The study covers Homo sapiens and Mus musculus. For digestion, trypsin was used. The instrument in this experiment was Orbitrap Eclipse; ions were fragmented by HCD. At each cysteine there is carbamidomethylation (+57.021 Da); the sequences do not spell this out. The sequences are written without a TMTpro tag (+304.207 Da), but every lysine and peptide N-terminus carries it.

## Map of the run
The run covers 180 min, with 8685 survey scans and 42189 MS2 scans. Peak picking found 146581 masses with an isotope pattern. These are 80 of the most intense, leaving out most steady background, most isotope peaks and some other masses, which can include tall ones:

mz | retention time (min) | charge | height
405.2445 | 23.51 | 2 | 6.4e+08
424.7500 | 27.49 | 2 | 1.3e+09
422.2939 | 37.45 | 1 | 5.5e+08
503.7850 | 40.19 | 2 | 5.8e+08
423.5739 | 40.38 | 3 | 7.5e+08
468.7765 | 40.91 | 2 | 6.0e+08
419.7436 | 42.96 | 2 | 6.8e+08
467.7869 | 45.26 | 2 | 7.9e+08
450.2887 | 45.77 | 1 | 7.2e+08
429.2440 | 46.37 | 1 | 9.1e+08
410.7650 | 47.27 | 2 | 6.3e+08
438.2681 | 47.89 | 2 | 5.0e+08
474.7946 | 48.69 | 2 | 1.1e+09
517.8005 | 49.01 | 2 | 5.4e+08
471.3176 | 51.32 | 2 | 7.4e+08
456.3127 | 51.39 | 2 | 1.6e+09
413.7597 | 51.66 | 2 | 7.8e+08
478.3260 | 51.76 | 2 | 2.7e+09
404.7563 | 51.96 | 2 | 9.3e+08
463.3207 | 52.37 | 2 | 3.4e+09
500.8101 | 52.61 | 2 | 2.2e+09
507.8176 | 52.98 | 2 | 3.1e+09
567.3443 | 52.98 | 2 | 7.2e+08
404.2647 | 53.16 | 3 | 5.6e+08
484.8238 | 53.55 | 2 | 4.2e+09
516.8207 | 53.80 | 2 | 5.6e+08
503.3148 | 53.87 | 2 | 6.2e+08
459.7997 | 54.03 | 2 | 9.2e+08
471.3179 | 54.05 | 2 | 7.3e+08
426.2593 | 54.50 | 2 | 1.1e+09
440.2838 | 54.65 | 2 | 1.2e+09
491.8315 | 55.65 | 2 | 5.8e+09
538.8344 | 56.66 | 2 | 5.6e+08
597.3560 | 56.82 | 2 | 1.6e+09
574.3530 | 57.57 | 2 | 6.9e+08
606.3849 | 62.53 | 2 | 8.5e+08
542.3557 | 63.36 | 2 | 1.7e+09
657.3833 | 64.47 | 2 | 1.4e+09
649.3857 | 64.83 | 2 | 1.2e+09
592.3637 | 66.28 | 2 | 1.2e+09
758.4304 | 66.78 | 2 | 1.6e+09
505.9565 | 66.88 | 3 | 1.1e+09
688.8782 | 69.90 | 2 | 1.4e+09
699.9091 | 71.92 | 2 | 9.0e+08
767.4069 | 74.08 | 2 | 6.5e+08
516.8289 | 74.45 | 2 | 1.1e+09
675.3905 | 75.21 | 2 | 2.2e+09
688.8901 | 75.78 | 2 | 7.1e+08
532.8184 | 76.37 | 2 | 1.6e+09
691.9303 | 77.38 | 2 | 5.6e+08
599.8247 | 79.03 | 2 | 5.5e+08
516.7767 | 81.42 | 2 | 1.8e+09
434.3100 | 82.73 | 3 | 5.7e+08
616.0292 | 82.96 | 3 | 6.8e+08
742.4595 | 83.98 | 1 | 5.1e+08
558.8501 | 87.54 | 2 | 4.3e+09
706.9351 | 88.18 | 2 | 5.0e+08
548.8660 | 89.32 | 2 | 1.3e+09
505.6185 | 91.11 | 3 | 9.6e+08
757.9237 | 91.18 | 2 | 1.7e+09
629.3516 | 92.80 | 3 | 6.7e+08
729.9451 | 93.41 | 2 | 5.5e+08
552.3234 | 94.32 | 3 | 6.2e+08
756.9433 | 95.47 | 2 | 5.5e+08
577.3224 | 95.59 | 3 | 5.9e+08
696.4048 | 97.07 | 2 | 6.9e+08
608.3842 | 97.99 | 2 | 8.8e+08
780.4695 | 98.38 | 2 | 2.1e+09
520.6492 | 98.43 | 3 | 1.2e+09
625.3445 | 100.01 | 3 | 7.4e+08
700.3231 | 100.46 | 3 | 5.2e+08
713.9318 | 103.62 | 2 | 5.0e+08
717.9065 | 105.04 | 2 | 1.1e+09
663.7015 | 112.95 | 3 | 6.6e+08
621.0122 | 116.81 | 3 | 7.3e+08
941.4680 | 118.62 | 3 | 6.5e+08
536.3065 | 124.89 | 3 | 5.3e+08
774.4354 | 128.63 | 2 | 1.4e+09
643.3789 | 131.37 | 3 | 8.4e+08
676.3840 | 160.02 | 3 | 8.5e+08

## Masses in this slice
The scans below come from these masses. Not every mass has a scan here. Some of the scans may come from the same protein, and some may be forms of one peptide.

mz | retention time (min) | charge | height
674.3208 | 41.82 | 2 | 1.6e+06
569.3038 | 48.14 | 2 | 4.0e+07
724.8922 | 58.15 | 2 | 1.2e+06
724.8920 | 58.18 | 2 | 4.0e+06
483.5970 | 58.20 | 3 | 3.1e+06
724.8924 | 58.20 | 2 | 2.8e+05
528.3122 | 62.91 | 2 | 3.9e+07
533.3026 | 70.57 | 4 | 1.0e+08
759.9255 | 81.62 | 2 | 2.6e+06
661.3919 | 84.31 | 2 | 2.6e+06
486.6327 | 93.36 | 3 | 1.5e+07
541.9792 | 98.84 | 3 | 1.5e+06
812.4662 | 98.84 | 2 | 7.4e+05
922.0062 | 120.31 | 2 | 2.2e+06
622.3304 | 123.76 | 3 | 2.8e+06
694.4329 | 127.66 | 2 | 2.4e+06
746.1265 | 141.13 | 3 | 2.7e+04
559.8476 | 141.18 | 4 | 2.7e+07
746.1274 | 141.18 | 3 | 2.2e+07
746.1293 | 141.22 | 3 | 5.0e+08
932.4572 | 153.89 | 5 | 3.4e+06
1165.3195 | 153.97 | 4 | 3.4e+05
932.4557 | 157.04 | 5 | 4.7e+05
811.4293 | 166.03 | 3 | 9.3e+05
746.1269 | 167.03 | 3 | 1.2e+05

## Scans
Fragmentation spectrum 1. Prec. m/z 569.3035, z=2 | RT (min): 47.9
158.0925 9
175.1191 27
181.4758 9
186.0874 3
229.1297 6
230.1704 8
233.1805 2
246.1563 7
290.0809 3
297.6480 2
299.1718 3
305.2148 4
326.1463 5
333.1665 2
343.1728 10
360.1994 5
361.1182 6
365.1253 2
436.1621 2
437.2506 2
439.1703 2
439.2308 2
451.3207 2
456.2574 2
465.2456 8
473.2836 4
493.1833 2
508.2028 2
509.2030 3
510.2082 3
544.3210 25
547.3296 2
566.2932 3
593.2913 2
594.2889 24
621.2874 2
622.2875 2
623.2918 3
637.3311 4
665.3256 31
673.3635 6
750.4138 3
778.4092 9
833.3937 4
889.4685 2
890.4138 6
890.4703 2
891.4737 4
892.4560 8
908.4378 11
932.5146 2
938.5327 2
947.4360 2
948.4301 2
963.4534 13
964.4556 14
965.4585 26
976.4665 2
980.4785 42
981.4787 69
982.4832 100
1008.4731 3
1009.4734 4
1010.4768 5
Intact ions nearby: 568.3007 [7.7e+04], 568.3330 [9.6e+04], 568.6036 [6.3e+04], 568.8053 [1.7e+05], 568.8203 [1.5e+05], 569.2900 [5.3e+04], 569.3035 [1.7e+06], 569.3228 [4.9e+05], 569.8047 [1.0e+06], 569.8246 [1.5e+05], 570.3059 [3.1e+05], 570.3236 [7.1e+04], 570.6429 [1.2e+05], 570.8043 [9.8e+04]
Candidate sequences:
#1 CEAINAR, probability 99%
Annotation: b_3 (665.3256) | y_1 (175.1191) | y_5 (544.3210) | b_2 (594.2889) | y_3-NH3 (343.1728) | b_4 (778.4092) | y_1-NH3 (158.0925) | b_1 (465.2456) | b_5 (892.4560) | y_2 (246.1563) | y_6 (673.3635) | y_2-NH3 (229.1297) | y_3 (360.1994) | intact tag (305.2148) | a_3 (637.3311) | y_4 (473.2836) | a_2 (566.2932) | a_4 (750.4138) | int. AIN (299.1718) | a_1 (437.2506) | y_4-NH3 (456.2574)

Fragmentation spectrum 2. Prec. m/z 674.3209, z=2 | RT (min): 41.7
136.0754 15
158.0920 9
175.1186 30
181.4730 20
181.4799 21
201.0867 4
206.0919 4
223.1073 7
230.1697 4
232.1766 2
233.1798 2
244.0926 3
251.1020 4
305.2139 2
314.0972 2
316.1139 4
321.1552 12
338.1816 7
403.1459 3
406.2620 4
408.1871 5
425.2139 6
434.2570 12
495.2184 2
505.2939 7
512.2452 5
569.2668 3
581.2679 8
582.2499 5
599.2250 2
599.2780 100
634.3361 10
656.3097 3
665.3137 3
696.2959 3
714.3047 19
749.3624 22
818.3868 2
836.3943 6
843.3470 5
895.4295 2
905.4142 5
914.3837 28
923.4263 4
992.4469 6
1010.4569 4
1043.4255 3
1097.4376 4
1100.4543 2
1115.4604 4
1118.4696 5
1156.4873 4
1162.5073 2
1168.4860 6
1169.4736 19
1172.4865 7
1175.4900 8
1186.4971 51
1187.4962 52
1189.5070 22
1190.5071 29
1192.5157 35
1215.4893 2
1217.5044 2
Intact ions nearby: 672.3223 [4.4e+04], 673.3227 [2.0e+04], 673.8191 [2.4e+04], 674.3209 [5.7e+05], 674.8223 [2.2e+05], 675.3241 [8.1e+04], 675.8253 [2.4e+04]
Candidate sequences:
#1 EAQ[Deamidated]DSSSYR, probability 99%
Annotation: y_5 (599.2780) | y_1 (175.1186) | y_8 (914.3837) | b_4 (749.3624) | y_6 (714.3047) | Y immonium (136.0754) | y_2-NH3 (321.1552) | b_1 (434.2570) | b_3 (634.3361) | y_1-NH3 (158.0920) | y_5-H2O (581.2679) | b_2 (505.2939) | int. SY-CO (223.1073) | y_2 (338.1816) | y_3 (425.2139) | b_7-H2O (992.4469) | b_5 (836.3943) | y_7 (843.3470) | b_6-H2O (905.4142) | y_3-NH3 (408.1871) | y_4 (512.2452) | y_5-NH3 (582.2499) | b_6 (923.4263) | b_8-NH3 (1156.4873) | a_1 (406.2620) | int. SY (251.1020) | b_7 (1010.4569) | int. AQ[Deamidated] (201.0867) | int. AQ[Deamidated]D (316.1139) | int. AQ[Deamidated]DS (403.1459) | parent-H2O^2 (665.3137) | y_6-H2O (696.2959) | y_4-NH3 (495.2184) | b_5-H2O (818.3868) | a_6 (895.4295) | intact tag (305.2139)

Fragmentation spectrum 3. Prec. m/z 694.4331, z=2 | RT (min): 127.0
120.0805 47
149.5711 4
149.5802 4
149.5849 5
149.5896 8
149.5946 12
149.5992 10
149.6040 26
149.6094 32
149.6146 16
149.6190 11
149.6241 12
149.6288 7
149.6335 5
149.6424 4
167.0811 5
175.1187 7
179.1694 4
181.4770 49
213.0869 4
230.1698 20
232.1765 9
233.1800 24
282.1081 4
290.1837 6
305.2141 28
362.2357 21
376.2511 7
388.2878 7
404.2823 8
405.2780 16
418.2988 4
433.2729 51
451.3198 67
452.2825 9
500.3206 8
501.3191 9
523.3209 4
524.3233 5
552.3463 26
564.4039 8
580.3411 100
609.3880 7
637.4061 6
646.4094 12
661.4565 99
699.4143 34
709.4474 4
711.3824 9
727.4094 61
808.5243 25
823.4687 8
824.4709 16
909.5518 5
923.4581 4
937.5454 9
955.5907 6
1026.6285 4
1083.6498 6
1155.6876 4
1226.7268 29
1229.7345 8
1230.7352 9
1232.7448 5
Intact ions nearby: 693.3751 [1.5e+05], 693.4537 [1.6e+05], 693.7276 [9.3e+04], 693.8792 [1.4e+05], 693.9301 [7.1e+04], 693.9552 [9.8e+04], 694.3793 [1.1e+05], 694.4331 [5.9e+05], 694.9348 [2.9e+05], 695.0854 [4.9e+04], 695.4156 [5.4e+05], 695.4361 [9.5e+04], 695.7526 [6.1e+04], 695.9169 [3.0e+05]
Candidate sequences:
#1 GAFFPLK, probability 99%
Annotation: b_3 (580.3411) | y_3 (661.4565) | y_1 (451.3198) | b_4 (727.4094) | b_2 (433.2729) | F immonium (120.0805) | a_4 (699.4143) | intact tag (305.2141) | a_3 (552.3463) | y_4 (808.5243) | b_1 (362.2357) | a_2 (405.2780) | b_6 (937.5454) | y_2 (564.4039) | y_5 (955.5907) | a_6 (909.5518) | y_6 (1026.6285)

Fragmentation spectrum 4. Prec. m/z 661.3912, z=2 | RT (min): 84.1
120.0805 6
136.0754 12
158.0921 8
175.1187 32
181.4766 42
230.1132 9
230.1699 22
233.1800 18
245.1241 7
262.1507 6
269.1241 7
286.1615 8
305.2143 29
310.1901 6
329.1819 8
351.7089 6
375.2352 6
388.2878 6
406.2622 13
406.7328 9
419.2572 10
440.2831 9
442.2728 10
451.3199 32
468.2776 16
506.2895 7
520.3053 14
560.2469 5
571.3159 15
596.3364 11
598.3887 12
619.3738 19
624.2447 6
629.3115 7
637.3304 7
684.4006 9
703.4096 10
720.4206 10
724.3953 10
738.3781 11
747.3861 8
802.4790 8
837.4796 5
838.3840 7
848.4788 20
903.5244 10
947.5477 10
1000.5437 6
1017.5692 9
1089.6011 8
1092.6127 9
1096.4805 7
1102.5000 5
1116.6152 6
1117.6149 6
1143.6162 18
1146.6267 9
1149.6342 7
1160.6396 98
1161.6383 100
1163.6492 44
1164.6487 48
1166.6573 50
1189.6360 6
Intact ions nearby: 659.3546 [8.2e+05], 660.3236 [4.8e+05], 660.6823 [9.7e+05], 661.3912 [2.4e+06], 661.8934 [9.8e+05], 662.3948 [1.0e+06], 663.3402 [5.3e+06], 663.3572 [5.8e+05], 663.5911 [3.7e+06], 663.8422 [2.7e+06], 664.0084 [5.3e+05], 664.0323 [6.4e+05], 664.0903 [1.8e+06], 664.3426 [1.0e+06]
Candidate sequences:
#1 NTVTQVLSR, probability 99%
Annotation: y_1 (175.1187) | intact tag (305.2143) | b_5 (848.4788) | b_3 (619.3738) | b_2 (520.3053) | y_8 (903.5244) | b_6 (947.5477) | b_1 (419.2572) | b_4 (720.4206) | y_6 (703.4096) | y_1-NH3 (158.0921) | y_7 (802.4790) | y_2-NH3 (245.1241) | y_2 (262.1507) | y_3 (375.2352)

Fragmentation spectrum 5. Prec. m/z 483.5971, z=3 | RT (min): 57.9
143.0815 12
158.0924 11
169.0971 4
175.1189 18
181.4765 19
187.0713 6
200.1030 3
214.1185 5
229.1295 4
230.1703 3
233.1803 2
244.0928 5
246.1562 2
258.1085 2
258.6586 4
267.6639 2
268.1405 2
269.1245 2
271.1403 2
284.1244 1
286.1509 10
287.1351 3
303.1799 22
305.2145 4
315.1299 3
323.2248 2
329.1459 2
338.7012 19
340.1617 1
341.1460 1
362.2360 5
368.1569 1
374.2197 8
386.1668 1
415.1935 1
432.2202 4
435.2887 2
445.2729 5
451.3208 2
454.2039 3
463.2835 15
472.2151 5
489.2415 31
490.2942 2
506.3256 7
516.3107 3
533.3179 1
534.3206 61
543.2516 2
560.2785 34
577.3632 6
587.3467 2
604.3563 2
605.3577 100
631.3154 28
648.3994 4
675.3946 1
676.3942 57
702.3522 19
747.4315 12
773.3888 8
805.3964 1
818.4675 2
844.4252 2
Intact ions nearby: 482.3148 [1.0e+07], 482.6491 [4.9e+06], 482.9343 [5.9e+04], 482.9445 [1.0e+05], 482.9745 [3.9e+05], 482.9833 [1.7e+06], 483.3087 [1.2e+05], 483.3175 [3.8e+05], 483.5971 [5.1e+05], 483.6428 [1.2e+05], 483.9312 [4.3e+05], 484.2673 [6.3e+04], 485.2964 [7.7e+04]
Candidate sequences:
#1 GTAAAAAAAGEGAR, probability 99%
Annotation: b_4 (605.3577) | b_3 (534.3206) | b_5 (676.3942) | y_6 (560.2785) | y_5 (489.2415) | y_7 (631.3154) | y_3 (303.1799) | y_8 (702.3522) | y_1 (175.1189) | b_2 (463.2835) | int. AA (143.0815) | b_6 (747.4315) | y_1-NH3 (158.0924) | y_3-NH3 (286.1509) | y_9 (773.3888) | a_3 (506.3256) | int. GE (187.0713) | a_4 (577.3632) | int. AAA (214.1185) | y_5-NH3 (472.2151) | b_2-H2O (445.2729) | b_1 (362.2360) | int. GEG (244.0928) | intact tag (305.2145) | y_2-NH3 (229.1295) | a_5 (648.3994) | y_4 (432.2202) | b_3-H2O (516.3107) | int. AGEG (315.1299) | int. AAG (200.1030) | int. AGE (258.1085) | y_6-NH3 (543.2516) | y_2 (246.1562) | b_4-H2O (587.3467) | b_7 (818.4675) | a_2 (435.2887) | y_10 (844.4252) | int. AAAG (271.1403) | int. AAGE (329.1459) | y_4-NH3 (415.1935)

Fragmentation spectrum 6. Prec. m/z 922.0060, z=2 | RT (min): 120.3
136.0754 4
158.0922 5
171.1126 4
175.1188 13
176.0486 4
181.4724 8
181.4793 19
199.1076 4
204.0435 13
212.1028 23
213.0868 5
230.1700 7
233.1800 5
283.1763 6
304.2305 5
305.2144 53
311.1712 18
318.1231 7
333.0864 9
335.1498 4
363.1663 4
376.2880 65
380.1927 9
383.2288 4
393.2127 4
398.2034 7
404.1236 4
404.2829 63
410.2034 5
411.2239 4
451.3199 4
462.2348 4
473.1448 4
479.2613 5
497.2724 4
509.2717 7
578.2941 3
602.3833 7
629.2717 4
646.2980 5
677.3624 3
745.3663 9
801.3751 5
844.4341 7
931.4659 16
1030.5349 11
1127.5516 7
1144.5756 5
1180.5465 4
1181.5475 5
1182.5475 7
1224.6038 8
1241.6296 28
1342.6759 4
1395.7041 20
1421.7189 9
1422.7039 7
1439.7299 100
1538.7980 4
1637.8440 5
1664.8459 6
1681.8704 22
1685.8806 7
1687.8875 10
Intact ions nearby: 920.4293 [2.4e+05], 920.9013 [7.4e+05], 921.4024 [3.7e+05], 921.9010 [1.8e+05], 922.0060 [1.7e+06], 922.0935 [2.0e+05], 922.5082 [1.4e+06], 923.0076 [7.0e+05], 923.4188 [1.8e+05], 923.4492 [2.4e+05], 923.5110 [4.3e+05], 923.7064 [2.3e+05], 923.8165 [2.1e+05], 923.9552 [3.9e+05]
Candidate sequences:
#1 VPTPNVSVVDLT[Dehydrated]CR, probability 50%
#2 VPTPNVSVVD[Dehydrated]LTCR, probability 40%
Annotation for the first candidate: y_13 (1439.7299) | a_1 (376.2880) | b_1 (404.2829) | intact tag (305.2144) | y_11 (1241.6296) | int. PN (212.1028) | int. PNV (311.1712) | y_8 (931.4659) | y_1 (175.1188) | y_9 (1030.5349) | y_13-H2O (1421.7189) | y_6 (745.3663) | y_11-NH3 (1224.6038) | y_13-NH3 (1422.7039) | y_7 (844.4341) | b_3 (602.3833) | y_2-NH3 (318.1231) | y_10-NH3 (1127.5516) | int. PTPNV (509.2717) | int. PNVS (398.2034) | y_1-NH3 (158.0922) | y_5 (646.2980) | y_10 (1144.5756) | int. PTPN (410.2034) | int. VDLT[Dehydrated] (411.2239) | int. PNVSV (497.2724) | y_2 (335.1498) | int. PT-CO (171.1126) | y_5-NH3 (629.2717) | int. PT (199.1076) | y_12 (1342.6759)

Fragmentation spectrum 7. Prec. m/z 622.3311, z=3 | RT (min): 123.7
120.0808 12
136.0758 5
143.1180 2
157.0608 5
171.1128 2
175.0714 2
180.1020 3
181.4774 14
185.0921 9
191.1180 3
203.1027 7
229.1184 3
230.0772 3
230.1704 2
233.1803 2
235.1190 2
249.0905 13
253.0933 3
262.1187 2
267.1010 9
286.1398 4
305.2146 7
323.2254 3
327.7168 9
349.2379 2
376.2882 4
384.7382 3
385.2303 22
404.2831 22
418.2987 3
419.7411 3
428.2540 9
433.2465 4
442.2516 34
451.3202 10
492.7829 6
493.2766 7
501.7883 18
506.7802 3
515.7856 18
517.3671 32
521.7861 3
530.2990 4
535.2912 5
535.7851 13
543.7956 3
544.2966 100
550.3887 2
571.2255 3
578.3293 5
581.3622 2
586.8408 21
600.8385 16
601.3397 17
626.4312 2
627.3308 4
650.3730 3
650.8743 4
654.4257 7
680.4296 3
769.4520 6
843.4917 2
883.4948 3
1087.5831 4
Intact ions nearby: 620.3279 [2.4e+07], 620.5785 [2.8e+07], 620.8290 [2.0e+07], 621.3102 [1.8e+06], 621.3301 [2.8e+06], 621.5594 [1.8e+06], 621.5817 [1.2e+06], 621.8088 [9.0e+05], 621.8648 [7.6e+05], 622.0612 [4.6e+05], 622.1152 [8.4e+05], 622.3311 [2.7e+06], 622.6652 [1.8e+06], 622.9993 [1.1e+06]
Candidate sequences:
#1 VIHDNFGIVEGLM[Oxidation]T, probability 99%
Annotation: b_7^2 (544.2966) | b_5^2 (442.2516) | b_2 (517.3671) | b_1 (404.2831) | b_4^2 (385.2303) | b_6^2 (515.7856) | b_8^2 isotope (601.3397) | b_8^2 (600.8385) | y_2-H2O (249.0905) | b_7-NH3^2 (535.7851) | F immonium (120.0808) | b_3^2 (327.7168) | y_2 (267.1010) | b_3 (654.4257) | y_2-CH4SO (203.1027) | intact tag (305.2146) | b_4 (769.4520) | b_7-H2O^2 (535.2912) | a_1 (376.2882) | int. VEG (286.1398) | b_5-H2O^2 (433.2465) | b_9^2 isotope (650.8743) | b_7 (1087.5831) | int. HD (253.0933) | b_9^2 (650.3730) | b_6-H2O^2 (506.7802) | int. VE (229.1184) | int. DN (230.0772) | b_5 (883.4948) | a_3 (626.4312) | int. GI-CO (143.1180) | int. GI (171.1128) | int. NF (262.1187)

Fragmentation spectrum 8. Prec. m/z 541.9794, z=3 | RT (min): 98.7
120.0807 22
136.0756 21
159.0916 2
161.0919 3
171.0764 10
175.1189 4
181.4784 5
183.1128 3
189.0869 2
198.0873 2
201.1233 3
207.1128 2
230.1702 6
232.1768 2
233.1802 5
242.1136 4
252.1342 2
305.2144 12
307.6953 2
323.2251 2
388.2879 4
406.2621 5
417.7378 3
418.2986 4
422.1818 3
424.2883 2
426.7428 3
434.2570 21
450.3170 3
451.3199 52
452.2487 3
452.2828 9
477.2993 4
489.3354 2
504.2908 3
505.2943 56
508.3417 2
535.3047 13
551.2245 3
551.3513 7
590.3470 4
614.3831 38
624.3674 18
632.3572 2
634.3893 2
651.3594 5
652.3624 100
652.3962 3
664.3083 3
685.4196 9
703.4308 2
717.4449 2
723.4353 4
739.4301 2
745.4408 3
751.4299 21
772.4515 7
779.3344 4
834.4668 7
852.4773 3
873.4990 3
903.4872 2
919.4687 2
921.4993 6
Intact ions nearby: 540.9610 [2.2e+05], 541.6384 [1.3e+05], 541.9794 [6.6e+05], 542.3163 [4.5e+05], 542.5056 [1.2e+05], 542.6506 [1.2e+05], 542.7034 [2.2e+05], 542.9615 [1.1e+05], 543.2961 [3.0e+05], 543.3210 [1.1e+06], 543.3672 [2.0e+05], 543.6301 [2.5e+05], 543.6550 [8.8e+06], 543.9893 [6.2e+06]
Candidate sequences:
#1 EAFVTSAYK, probability 99%
Annotation: b_3 (652.3624) | b_2 (505.2943) | y_1 (451.3199) | y_2 (614.3831) | F immonium (120.0807) | b_1 (434.2570) | b_4 (751.4299) | Y immonium (136.0756) | a_3 (624.3674) | intact tag (305.2144) | int. TS-H2O (171.0764) | y_3 (685.4196) | y_4 (772.4515) | b_5-H2O (834.4668) | b_6-H2O (921.4993) | a_1 (406.2621) | a_4 (723.4353) | a_2 (477.2993) | int. VT-H2O (183.1128) | int. VT (201.1233) | y_5 (873.4990) | int. TS-CO (161.0919) | b_5 (852.4773) | y_2^2 (307.6953) | int. TS (189.0869)

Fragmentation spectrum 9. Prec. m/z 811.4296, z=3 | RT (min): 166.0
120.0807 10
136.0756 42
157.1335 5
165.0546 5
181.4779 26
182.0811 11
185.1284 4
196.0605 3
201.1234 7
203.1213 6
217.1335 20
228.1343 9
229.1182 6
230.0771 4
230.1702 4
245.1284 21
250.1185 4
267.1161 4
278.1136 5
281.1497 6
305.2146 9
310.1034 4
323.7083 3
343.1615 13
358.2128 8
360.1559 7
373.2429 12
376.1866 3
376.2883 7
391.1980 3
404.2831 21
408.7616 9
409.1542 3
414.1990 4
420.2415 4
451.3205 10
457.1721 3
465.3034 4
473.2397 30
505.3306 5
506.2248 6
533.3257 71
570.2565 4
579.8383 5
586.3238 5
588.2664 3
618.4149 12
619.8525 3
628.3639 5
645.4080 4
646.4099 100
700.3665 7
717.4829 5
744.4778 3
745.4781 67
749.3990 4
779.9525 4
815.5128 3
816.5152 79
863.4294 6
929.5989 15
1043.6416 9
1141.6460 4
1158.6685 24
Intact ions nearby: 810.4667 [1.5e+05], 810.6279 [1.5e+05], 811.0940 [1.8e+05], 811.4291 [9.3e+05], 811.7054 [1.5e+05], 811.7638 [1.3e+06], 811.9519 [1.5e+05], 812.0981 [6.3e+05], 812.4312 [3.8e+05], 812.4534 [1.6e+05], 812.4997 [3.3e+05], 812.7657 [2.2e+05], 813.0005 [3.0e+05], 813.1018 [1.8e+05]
Candidate sequences:
#1 VEIVAINDPFIDLNYMVY, probability 99%
Annotation: b_3 (646.4099) | b_5 (816.5152) | b_2 (533.3257) | b_4 (745.4781) | Y immonium (136.0756) | int. DPFI (473.2397) | b_8 (1158.6685) | int. PF (245.1284) | b_1 (404.2831) | int. PF-CO (217.1335) | b_6 (929.5989) | int. IND (343.1615) | a_3 (618.4149) | y_1 (182.0811) | F immonium (120.0807) | int. IN (228.1343) | b_7 (1043.6416) | intact tag (305.2146) | int. PFI (358.2128) | int. ID-CO (201.1234) | int. DPF (360.1559) | a_1 (376.2883) | int. PFIDLN (700.3665) | int. ID (229.1182) | y_2 (281.1497) | int. DLNY (506.2248) | int. AI-CO (157.1335) | a_4 (717.4829) | int. PFIDL (586.3238) | int. NY (278.1136) | a_2 (505.3306) | int. NY-CO (250.1185) | int. AIND (414.1990) | int. AI (185.1284) | int. ND (230.0771) | b_8-NH3 (1141.6460) | int. LNY (391.1980) | int. FID (376.1866) | int. NYM (409.1542)

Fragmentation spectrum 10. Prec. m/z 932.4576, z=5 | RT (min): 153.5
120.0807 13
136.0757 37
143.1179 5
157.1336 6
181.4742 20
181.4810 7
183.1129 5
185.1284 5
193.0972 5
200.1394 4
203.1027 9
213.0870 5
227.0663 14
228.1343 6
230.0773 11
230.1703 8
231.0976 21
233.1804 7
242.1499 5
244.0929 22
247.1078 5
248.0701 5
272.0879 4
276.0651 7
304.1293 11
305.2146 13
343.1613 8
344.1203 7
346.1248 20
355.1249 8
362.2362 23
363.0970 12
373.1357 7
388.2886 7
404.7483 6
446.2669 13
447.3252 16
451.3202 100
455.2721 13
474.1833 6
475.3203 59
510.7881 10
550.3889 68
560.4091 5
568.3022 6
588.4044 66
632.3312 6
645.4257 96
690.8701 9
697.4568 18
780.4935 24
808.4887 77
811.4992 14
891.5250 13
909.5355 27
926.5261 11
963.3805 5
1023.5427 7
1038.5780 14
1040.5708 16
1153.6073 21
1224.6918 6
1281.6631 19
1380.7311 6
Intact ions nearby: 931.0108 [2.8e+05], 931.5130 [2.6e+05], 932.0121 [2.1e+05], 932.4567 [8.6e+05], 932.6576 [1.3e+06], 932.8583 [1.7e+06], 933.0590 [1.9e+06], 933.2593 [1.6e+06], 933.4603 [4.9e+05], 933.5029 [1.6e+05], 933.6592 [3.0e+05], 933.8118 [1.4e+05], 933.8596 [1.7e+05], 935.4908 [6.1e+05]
Candidate sequences:
#1 GILGYTEDQVVSCDFNSNSHSSTFDAGAGIALNDNFVK, probability 90%
Annotation: y_1 (451.3202) | b_4 (645.4257) | b_5 (808.4887) | y_2 (550.3889) | b_3 (588.4044) | b_2 (475.3203) | Y immonium (136.0757) | b_6 (909.5355) | a_5 (780.4935) | b_1 (362.2362) | int. DQ (244.0929) | b_8 (1153.6073) | int. TE (231.0976) | int. TED (346.1248) | b_9 (1281.6631) | y_3 (697.4568) | y_6 (1040.5708) | a_2 (447.3252) | b_7 (1038.5780) | y_4 (811.4992) | b_6-H2O (891.5250) | F immonium (120.0807) | intact tag (305.2146) | int. SCD (363.0970) | int. ND (230.0773) | y_5 (926.5261) | int. TE-CO (203.1027) | int. EDQ-H2O (355.1249) | int. DQV (343.1613) | int. NDN (344.1203) | int. EDQ (373.1357) | int. CD (276.0651) | y_6-NH3 (1023.5427) | int. TEDQ (474.1833) | int. QV (228.1343) | int. IA-CO (157.1336) | b_10 (1380.7311) | y_8 (1224.6918) | int. AGI (242.1499) | int. SC (248.0701) | int. TE-H2O (213.0870) | int. IA (185.1284) | a_3 (560.4091) | int. QV-CO (200.1394)

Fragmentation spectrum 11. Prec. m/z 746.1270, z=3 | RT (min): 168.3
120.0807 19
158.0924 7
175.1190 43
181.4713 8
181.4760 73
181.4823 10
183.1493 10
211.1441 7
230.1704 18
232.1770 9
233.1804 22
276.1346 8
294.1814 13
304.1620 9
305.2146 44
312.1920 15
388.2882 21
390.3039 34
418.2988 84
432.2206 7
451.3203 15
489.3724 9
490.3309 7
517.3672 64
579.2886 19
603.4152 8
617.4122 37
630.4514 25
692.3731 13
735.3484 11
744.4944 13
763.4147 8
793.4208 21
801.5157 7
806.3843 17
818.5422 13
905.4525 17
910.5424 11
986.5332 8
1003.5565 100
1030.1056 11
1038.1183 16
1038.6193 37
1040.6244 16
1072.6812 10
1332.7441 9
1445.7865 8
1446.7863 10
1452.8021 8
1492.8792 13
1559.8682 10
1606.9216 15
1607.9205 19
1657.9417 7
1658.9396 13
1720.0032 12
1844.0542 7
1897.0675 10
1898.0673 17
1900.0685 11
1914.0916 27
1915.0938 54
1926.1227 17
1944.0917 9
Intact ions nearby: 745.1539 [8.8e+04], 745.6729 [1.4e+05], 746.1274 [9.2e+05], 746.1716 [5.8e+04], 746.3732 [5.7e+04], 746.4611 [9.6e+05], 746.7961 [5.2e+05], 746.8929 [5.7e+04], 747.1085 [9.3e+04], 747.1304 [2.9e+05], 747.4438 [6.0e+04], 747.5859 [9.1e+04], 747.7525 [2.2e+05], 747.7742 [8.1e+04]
Candidate sequences:
#1 LVINGKPITIFQER, probability 99%
Annotation: y_8 (1003.5565) | b_1 (418.2988) | b_2 (517.3672) | intact tag (305.2146) | y_1 (175.1190) | b_6^2 (617.4122) | a_1 (390.3039) | b_3 (630.4514) | y_6 (793.4208) | y_4 (579.2886) | F immonium (120.0807) | y_11 isotope (1607.9205) | y_11 (1606.9216) | int. PIT (312.1920) | b_4 (744.4944) | y_10 (1492.8792) | int. PIT-H2O (294.1814) | y_5 (692.3731) | y_12 (1720.0032) | int. PI-CO (183.1493) | a_2 (489.3724) | y_2 (304.1620) | int. FQ (276.1346) | y_8-NH3 (986.5332) | int. GK (490.3309) | y_3 (432.2206) | y_1-NH3 (158.0924) | int. PI (211.1441) | b_5 (801.5157)

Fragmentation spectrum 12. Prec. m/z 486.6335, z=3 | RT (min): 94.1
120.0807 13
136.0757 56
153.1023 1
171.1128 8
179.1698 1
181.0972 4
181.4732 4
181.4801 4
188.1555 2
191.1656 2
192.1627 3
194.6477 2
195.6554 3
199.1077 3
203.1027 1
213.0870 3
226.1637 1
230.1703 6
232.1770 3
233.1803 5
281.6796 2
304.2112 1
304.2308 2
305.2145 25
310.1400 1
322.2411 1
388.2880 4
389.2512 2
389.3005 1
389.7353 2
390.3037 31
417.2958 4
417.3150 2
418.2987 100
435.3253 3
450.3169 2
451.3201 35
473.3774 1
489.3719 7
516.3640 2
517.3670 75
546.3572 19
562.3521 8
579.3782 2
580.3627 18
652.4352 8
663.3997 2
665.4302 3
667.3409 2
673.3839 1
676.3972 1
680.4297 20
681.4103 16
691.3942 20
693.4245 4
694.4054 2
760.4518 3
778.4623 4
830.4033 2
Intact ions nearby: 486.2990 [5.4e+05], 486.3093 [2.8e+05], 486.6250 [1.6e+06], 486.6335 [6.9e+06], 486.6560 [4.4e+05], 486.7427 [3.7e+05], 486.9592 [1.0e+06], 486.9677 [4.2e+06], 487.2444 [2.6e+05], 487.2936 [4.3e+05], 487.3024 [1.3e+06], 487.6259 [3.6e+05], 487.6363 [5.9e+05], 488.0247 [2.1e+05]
Candidate sequences:
#1 IVYPTEK, probability 99%
Annotation: b_1 (418.2987) | b_2 (517.3670) | Y immonium (136.0757) | y_1 (451.3201) | a_1 (390.3037) | intact tag (305.2145) | b_3 (680.4297) | y_2 (580.3627) | y_3 (681.4103) | y_2-H2O (562.3521) | a_3 (652.4352) | int. PT-CO (171.1128) | a_2 (489.3719) | y_4 (778.4623) | int. PT-H2O (181.0972) | y_4-H2O (760.4518) | int. PT (199.1077) | y_4^2 (389.7353) | y_3-H2O (663.3997) | y_2-H2O^2 (281.6796) | y_1^2 (226.1637)

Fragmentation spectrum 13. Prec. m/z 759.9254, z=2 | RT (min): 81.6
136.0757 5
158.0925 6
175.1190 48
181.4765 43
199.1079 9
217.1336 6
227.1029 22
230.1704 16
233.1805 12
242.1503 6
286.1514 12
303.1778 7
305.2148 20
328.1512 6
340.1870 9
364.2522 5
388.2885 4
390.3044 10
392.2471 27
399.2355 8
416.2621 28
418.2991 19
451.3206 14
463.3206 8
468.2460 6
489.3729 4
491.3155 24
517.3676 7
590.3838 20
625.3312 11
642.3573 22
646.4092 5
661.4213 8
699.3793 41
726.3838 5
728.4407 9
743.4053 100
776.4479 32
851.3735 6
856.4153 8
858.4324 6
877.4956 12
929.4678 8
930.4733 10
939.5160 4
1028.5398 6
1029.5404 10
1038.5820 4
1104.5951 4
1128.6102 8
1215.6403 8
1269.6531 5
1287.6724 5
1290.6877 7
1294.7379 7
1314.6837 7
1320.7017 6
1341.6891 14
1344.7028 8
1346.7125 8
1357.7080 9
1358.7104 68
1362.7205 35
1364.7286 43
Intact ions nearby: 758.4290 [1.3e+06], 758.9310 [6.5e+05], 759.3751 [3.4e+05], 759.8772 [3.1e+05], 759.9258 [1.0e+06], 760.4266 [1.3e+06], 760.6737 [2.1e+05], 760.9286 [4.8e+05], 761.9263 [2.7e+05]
Candidate sequences:
#1 SVVADTPELQR, probability 99%
Annotation: y_6 (743.4053) | y_1 (175.1190) | b_5 (776.4479) | y_3 (416.2621) | b_1 (392.2471) | b_2 (491.3155) | y_5 (642.3573) | int. PE (227.1029) | intact tag (305.2148) | b_3 (590.3838) | y_2-NH3 (286.1514) | b_6 (877.4956) | y_5-NH3 (625.3312) | y_8 isotope (930.4733) | int. TP (199.1079) | int. PEL (340.1870) | b_4 (661.4213) | y_3-NH3 (399.2355) | y_8 (929.4678) | a_2 (463.3206) | y_2 (303.1778) | int. LQ (242.1503) | int. TPE (328.1512) | y_9 (1028.5398) | int. PELQ (468.2460) | y_1-NH3 (158.0925) | y_7 (858.4324) | y_6-NH3 (726.3838) | a_1 (364.2522)

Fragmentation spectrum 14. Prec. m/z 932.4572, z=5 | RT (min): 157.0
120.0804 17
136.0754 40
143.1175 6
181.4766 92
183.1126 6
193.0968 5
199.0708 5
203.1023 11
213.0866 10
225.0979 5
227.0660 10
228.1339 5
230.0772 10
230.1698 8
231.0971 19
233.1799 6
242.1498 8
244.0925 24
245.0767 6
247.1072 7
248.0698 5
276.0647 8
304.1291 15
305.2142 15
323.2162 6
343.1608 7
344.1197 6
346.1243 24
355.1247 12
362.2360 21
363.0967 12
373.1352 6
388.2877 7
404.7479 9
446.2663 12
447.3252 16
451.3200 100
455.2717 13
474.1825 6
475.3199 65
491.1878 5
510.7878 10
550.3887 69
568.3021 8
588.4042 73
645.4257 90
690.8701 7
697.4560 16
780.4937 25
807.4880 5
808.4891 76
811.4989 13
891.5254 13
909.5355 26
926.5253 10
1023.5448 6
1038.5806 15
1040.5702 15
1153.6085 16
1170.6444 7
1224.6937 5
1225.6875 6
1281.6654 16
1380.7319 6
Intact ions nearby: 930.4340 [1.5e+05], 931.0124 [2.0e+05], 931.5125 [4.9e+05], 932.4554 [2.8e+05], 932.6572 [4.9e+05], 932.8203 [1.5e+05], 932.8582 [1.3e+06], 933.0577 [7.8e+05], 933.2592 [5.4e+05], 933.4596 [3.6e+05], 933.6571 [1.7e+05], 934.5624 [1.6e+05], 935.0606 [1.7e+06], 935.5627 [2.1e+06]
Same precursor as scan 10, but 4 min later. Recurring here: scan 10's b_10, y_1, y_2, y_3, y_4, y_5, y_6 and y_8.
Candidate sequences:
#1 GILGYTEDQVVSCDFNSNSHSSTFDAGAGIALNDNFVK, probability 90%
Annotation: y_1 (451.3200) | b_4 (645.4257) | b_5 (808.4891) | b_3 (588.4042) | y_2 (550.3887) | b_2 (475.3199) | Y immonium (136.0754) | b_6 (909.5355) | a_5 (780.4937) | int. DQ (244.0925) | int. TED (346.1243) | b_1 (362.2360) | int. TE (231.0971) | F immonium (120.0804) | y_3 (697.4560) | b_8 (1153.6085) | b_9 (1281.6654) | a_2 (447.3252) | intact tag (305.2142) | b_7 (1038.5806) | y_6 (1040.5702) | b_6-H2O (891.5254) | y_4 (811.4989) | int. EDQ-H2O (355.1247) | int. SCD (363.0967) | int. TE-CO (203.1023) | int. TE-H2O (213.0866) | int. ND (230.0772) | y_5 (926.5253) | int. ED-H2O (227.0660) | int. CD (276.0647) | int. AGI (242.1498) | int. DQV (343.1608) | int. NDN (344.1197) | int. TEDQ (474.1825) | int. EDQ (373.1352) | b_10 (1380.7319) | y_6-NH3 (1023.5448) | y_8 isotope (1225.6875) | int. ED (245.0767) | int. SC (248.0698) | int. NDNF (491.1878) | y_8 (1224.6937) | int. QV (228.1339) | int. SH (225.0979)

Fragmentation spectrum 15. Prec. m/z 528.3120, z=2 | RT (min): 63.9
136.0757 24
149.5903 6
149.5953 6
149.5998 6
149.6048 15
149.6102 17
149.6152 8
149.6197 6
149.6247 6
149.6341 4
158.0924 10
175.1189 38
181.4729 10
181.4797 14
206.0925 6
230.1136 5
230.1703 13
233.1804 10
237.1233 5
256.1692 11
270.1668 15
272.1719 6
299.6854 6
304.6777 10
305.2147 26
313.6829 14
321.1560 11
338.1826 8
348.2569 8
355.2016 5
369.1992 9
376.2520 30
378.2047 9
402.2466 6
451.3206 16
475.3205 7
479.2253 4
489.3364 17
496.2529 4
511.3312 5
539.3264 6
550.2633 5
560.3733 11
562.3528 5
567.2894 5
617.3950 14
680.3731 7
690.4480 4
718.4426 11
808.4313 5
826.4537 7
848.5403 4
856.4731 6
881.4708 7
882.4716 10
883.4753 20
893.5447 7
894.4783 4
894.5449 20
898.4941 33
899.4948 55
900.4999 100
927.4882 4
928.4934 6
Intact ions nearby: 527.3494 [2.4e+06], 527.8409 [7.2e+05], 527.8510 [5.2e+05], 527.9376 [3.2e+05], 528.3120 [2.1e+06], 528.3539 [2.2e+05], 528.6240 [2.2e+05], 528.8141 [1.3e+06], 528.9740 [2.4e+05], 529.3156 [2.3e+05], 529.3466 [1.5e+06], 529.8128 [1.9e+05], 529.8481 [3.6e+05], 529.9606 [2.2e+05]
Candidate sequences:
#1 ALAGTYR, probability 99%
Annotation: y_1 (175.1189) | b_1 (376.2520) | intact tag (305.2147) | Y immonium (136.0757) | b_2 (489.3364) | b_4 (617.3950) | b_5 (718.4426) | b_3 (560.3733) | y_2-NH3 (321.1560) | y_1-NH3 (158.0924) | y_2 (338.1826) | a_1 (348.2569) | y_6 (680.3731) | y_5 (567.2894) | y_5-NH3 (550.2633) | int. AGT (230.1136) | y_4-NH3 (479.2253) | y_4 (496.2529) | a_5 (690.4480)

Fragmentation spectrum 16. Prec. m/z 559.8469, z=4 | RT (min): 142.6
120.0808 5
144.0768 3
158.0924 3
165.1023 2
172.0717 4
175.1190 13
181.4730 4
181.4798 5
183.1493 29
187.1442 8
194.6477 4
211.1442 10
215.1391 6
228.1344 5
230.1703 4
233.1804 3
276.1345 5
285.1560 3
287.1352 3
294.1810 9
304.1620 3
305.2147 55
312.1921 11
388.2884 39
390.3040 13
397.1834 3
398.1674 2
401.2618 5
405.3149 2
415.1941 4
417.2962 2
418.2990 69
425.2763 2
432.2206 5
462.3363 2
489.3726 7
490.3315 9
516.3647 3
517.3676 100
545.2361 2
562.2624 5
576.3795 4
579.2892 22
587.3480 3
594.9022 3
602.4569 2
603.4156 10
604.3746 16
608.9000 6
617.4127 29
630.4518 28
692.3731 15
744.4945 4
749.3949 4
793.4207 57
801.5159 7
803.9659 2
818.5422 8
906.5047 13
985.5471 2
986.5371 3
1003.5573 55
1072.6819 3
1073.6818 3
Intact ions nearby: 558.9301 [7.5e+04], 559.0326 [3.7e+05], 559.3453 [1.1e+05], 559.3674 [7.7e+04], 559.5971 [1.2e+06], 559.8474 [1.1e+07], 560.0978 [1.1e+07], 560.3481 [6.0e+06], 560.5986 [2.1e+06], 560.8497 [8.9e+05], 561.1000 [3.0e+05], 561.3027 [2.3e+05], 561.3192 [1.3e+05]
The same neutral mass as scan 11, at another charge, but 26 min earlier. Recurring here: scan 11's b_6^2, y_1, y_2, y_3, y_4, y_5, y_6 and y_8.
Candidate sequences:
#1 LVINGKPITIFQER, probability 99%
Annotation: b_2 (517.3676) | b_1 (418.2990) | y_6 (793.4207) | intact tag (305.2147) | y_8 (1003.5573) | int. PI-CO (183.1493) | b_6^2 (617.4127) | b_3 (630.4518) | y_4 (579.2892) | int. NGK (604.3746) | y_5 (692.3731) | y_1 (175.1190) | a_1 (390.3040) | y_7 (906.5047) | int. PIT (312.1921) | int. PI (211.1442) | int. PIT-H2O (294.1810) | int. GK (490.3315) | int. IT-CO (187.1442) | a_2 (489.3726) | b_5 (801.5159) | int. IT (215.1391) | b_6-NH3^2 (608.9000) | int. FQ (276.1345) | int. IN (228.1344) | F immonium (120.0808) | y_3 (432.2206) | y_4-NH3 (562.2624) | int. NG (172.0717) | b_4 (744.4945) | y_3-NH3 (415.1941) | y_1-NH3 (158.0924) | y_2-NH3 (287.1352) | y_2 (304.1620) | y_8-NH3 (986.5371) | int. ING (285.1560) | int. NG-CO (144.0768) | y_11^2 (803.9659) | a_3 (602.4569) | y_8-H2O (985.5471) | int. GK-CO (462.3363) | int. PITI (425.2763)

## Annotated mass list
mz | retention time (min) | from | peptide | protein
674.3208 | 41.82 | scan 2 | EAQ[Deamidated]DSSSYR | Lasp1
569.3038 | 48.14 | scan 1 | CEAINAR | Icam5
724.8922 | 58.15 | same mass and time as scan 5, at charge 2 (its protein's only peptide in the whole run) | GTAAAAAAAGEGAR | Nipa1 (rests on one peptide)
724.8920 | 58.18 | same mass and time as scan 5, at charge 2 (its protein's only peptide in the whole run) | GTAAAAAAAGEGAR | Nipa1 (rests on one peptide)
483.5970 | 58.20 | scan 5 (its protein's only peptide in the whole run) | GTAAAAAAAGEGAR | Nipa1 (rests on one peptide)
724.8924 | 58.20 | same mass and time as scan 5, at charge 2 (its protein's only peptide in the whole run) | GTAAAAAAAGEGAR | Nipa1 (rests on one peptide)
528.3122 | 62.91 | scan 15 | ALAGTYR | Icam5 (or a close relative)
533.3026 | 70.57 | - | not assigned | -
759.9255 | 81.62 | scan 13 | SVVADTPELQR | Lasp1
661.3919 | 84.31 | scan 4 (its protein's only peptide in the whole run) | NTVTQVLSR | Cttnbp2nl (rests on one peptide)
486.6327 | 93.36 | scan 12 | IVYPTEK | Lasp1
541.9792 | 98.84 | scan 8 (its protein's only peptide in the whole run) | EAFVTSAYK | Nsrp1 (rests on one peptide)
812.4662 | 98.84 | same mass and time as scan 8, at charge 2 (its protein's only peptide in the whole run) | EAFVTSAYK | Nsrp1 (rests on one peptide)
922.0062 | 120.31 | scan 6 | VPTPNVSVVDLT[Dehydrated]CR (site uncertain) | Gapdh (or a close relative)
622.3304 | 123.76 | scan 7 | VIHDNFGIVEGLM[Oxidation]T | Gapdh
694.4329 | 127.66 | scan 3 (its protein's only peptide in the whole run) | GAFFPLK | Pltp (rests on one peptide)
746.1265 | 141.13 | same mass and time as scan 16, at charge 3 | LVINGKPITIFQER | Gapdh
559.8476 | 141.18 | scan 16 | LVINGKPITIFQER | Gapdh
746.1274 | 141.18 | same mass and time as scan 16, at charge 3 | LVINGKPITIFQER | Gapdh
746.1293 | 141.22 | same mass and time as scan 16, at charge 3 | LVINGKPITIFQER | Gapdh
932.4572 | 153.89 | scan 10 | GILGYTEDQVVSCDFNSNSHSSTFDAGAGIALNDNFVK | Gapdh
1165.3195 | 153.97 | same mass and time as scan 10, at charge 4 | GILGYTEDQVVSCDFNSNSHSSTFDAGAGIALNDNFVK | Gapdh
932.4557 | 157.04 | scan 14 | GILGYTEDQVVSCDFNSNSHSSTFDAGAGIALNDNFVK | Gapdh
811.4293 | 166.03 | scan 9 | VEIVAINDPFIDLNYMVY | Gapdh
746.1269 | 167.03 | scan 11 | LVINGKPITIFQER | Gapdh

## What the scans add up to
- Scans 1 and 15: 2 peptides of Intercellular adhesion molecule 5 (Icam5, Q60625). These scans cover residues 463-469 and 551-557 of its 917 residues. 1 of the peptides could also come from a close relative.
- Scans 2, 12 and 13: 3 peptides of LIM and SH3 domain protein 1 (Lasp1, Q61792). These scans cover residues 11-17, 99-109 and 145-153 of its 263 residues.
- Scans 6, 7, 9, 10, 11, 14 and 16: 5 peptides of Glyceraldehyde-3-phosphate dehydrogenase (Gapdh, P16858). These scans cover residues 26-43, 65-78, 161-174, 233-246 and 270-307 of its 333 residues. 1 of the peptides could also come from a close relative.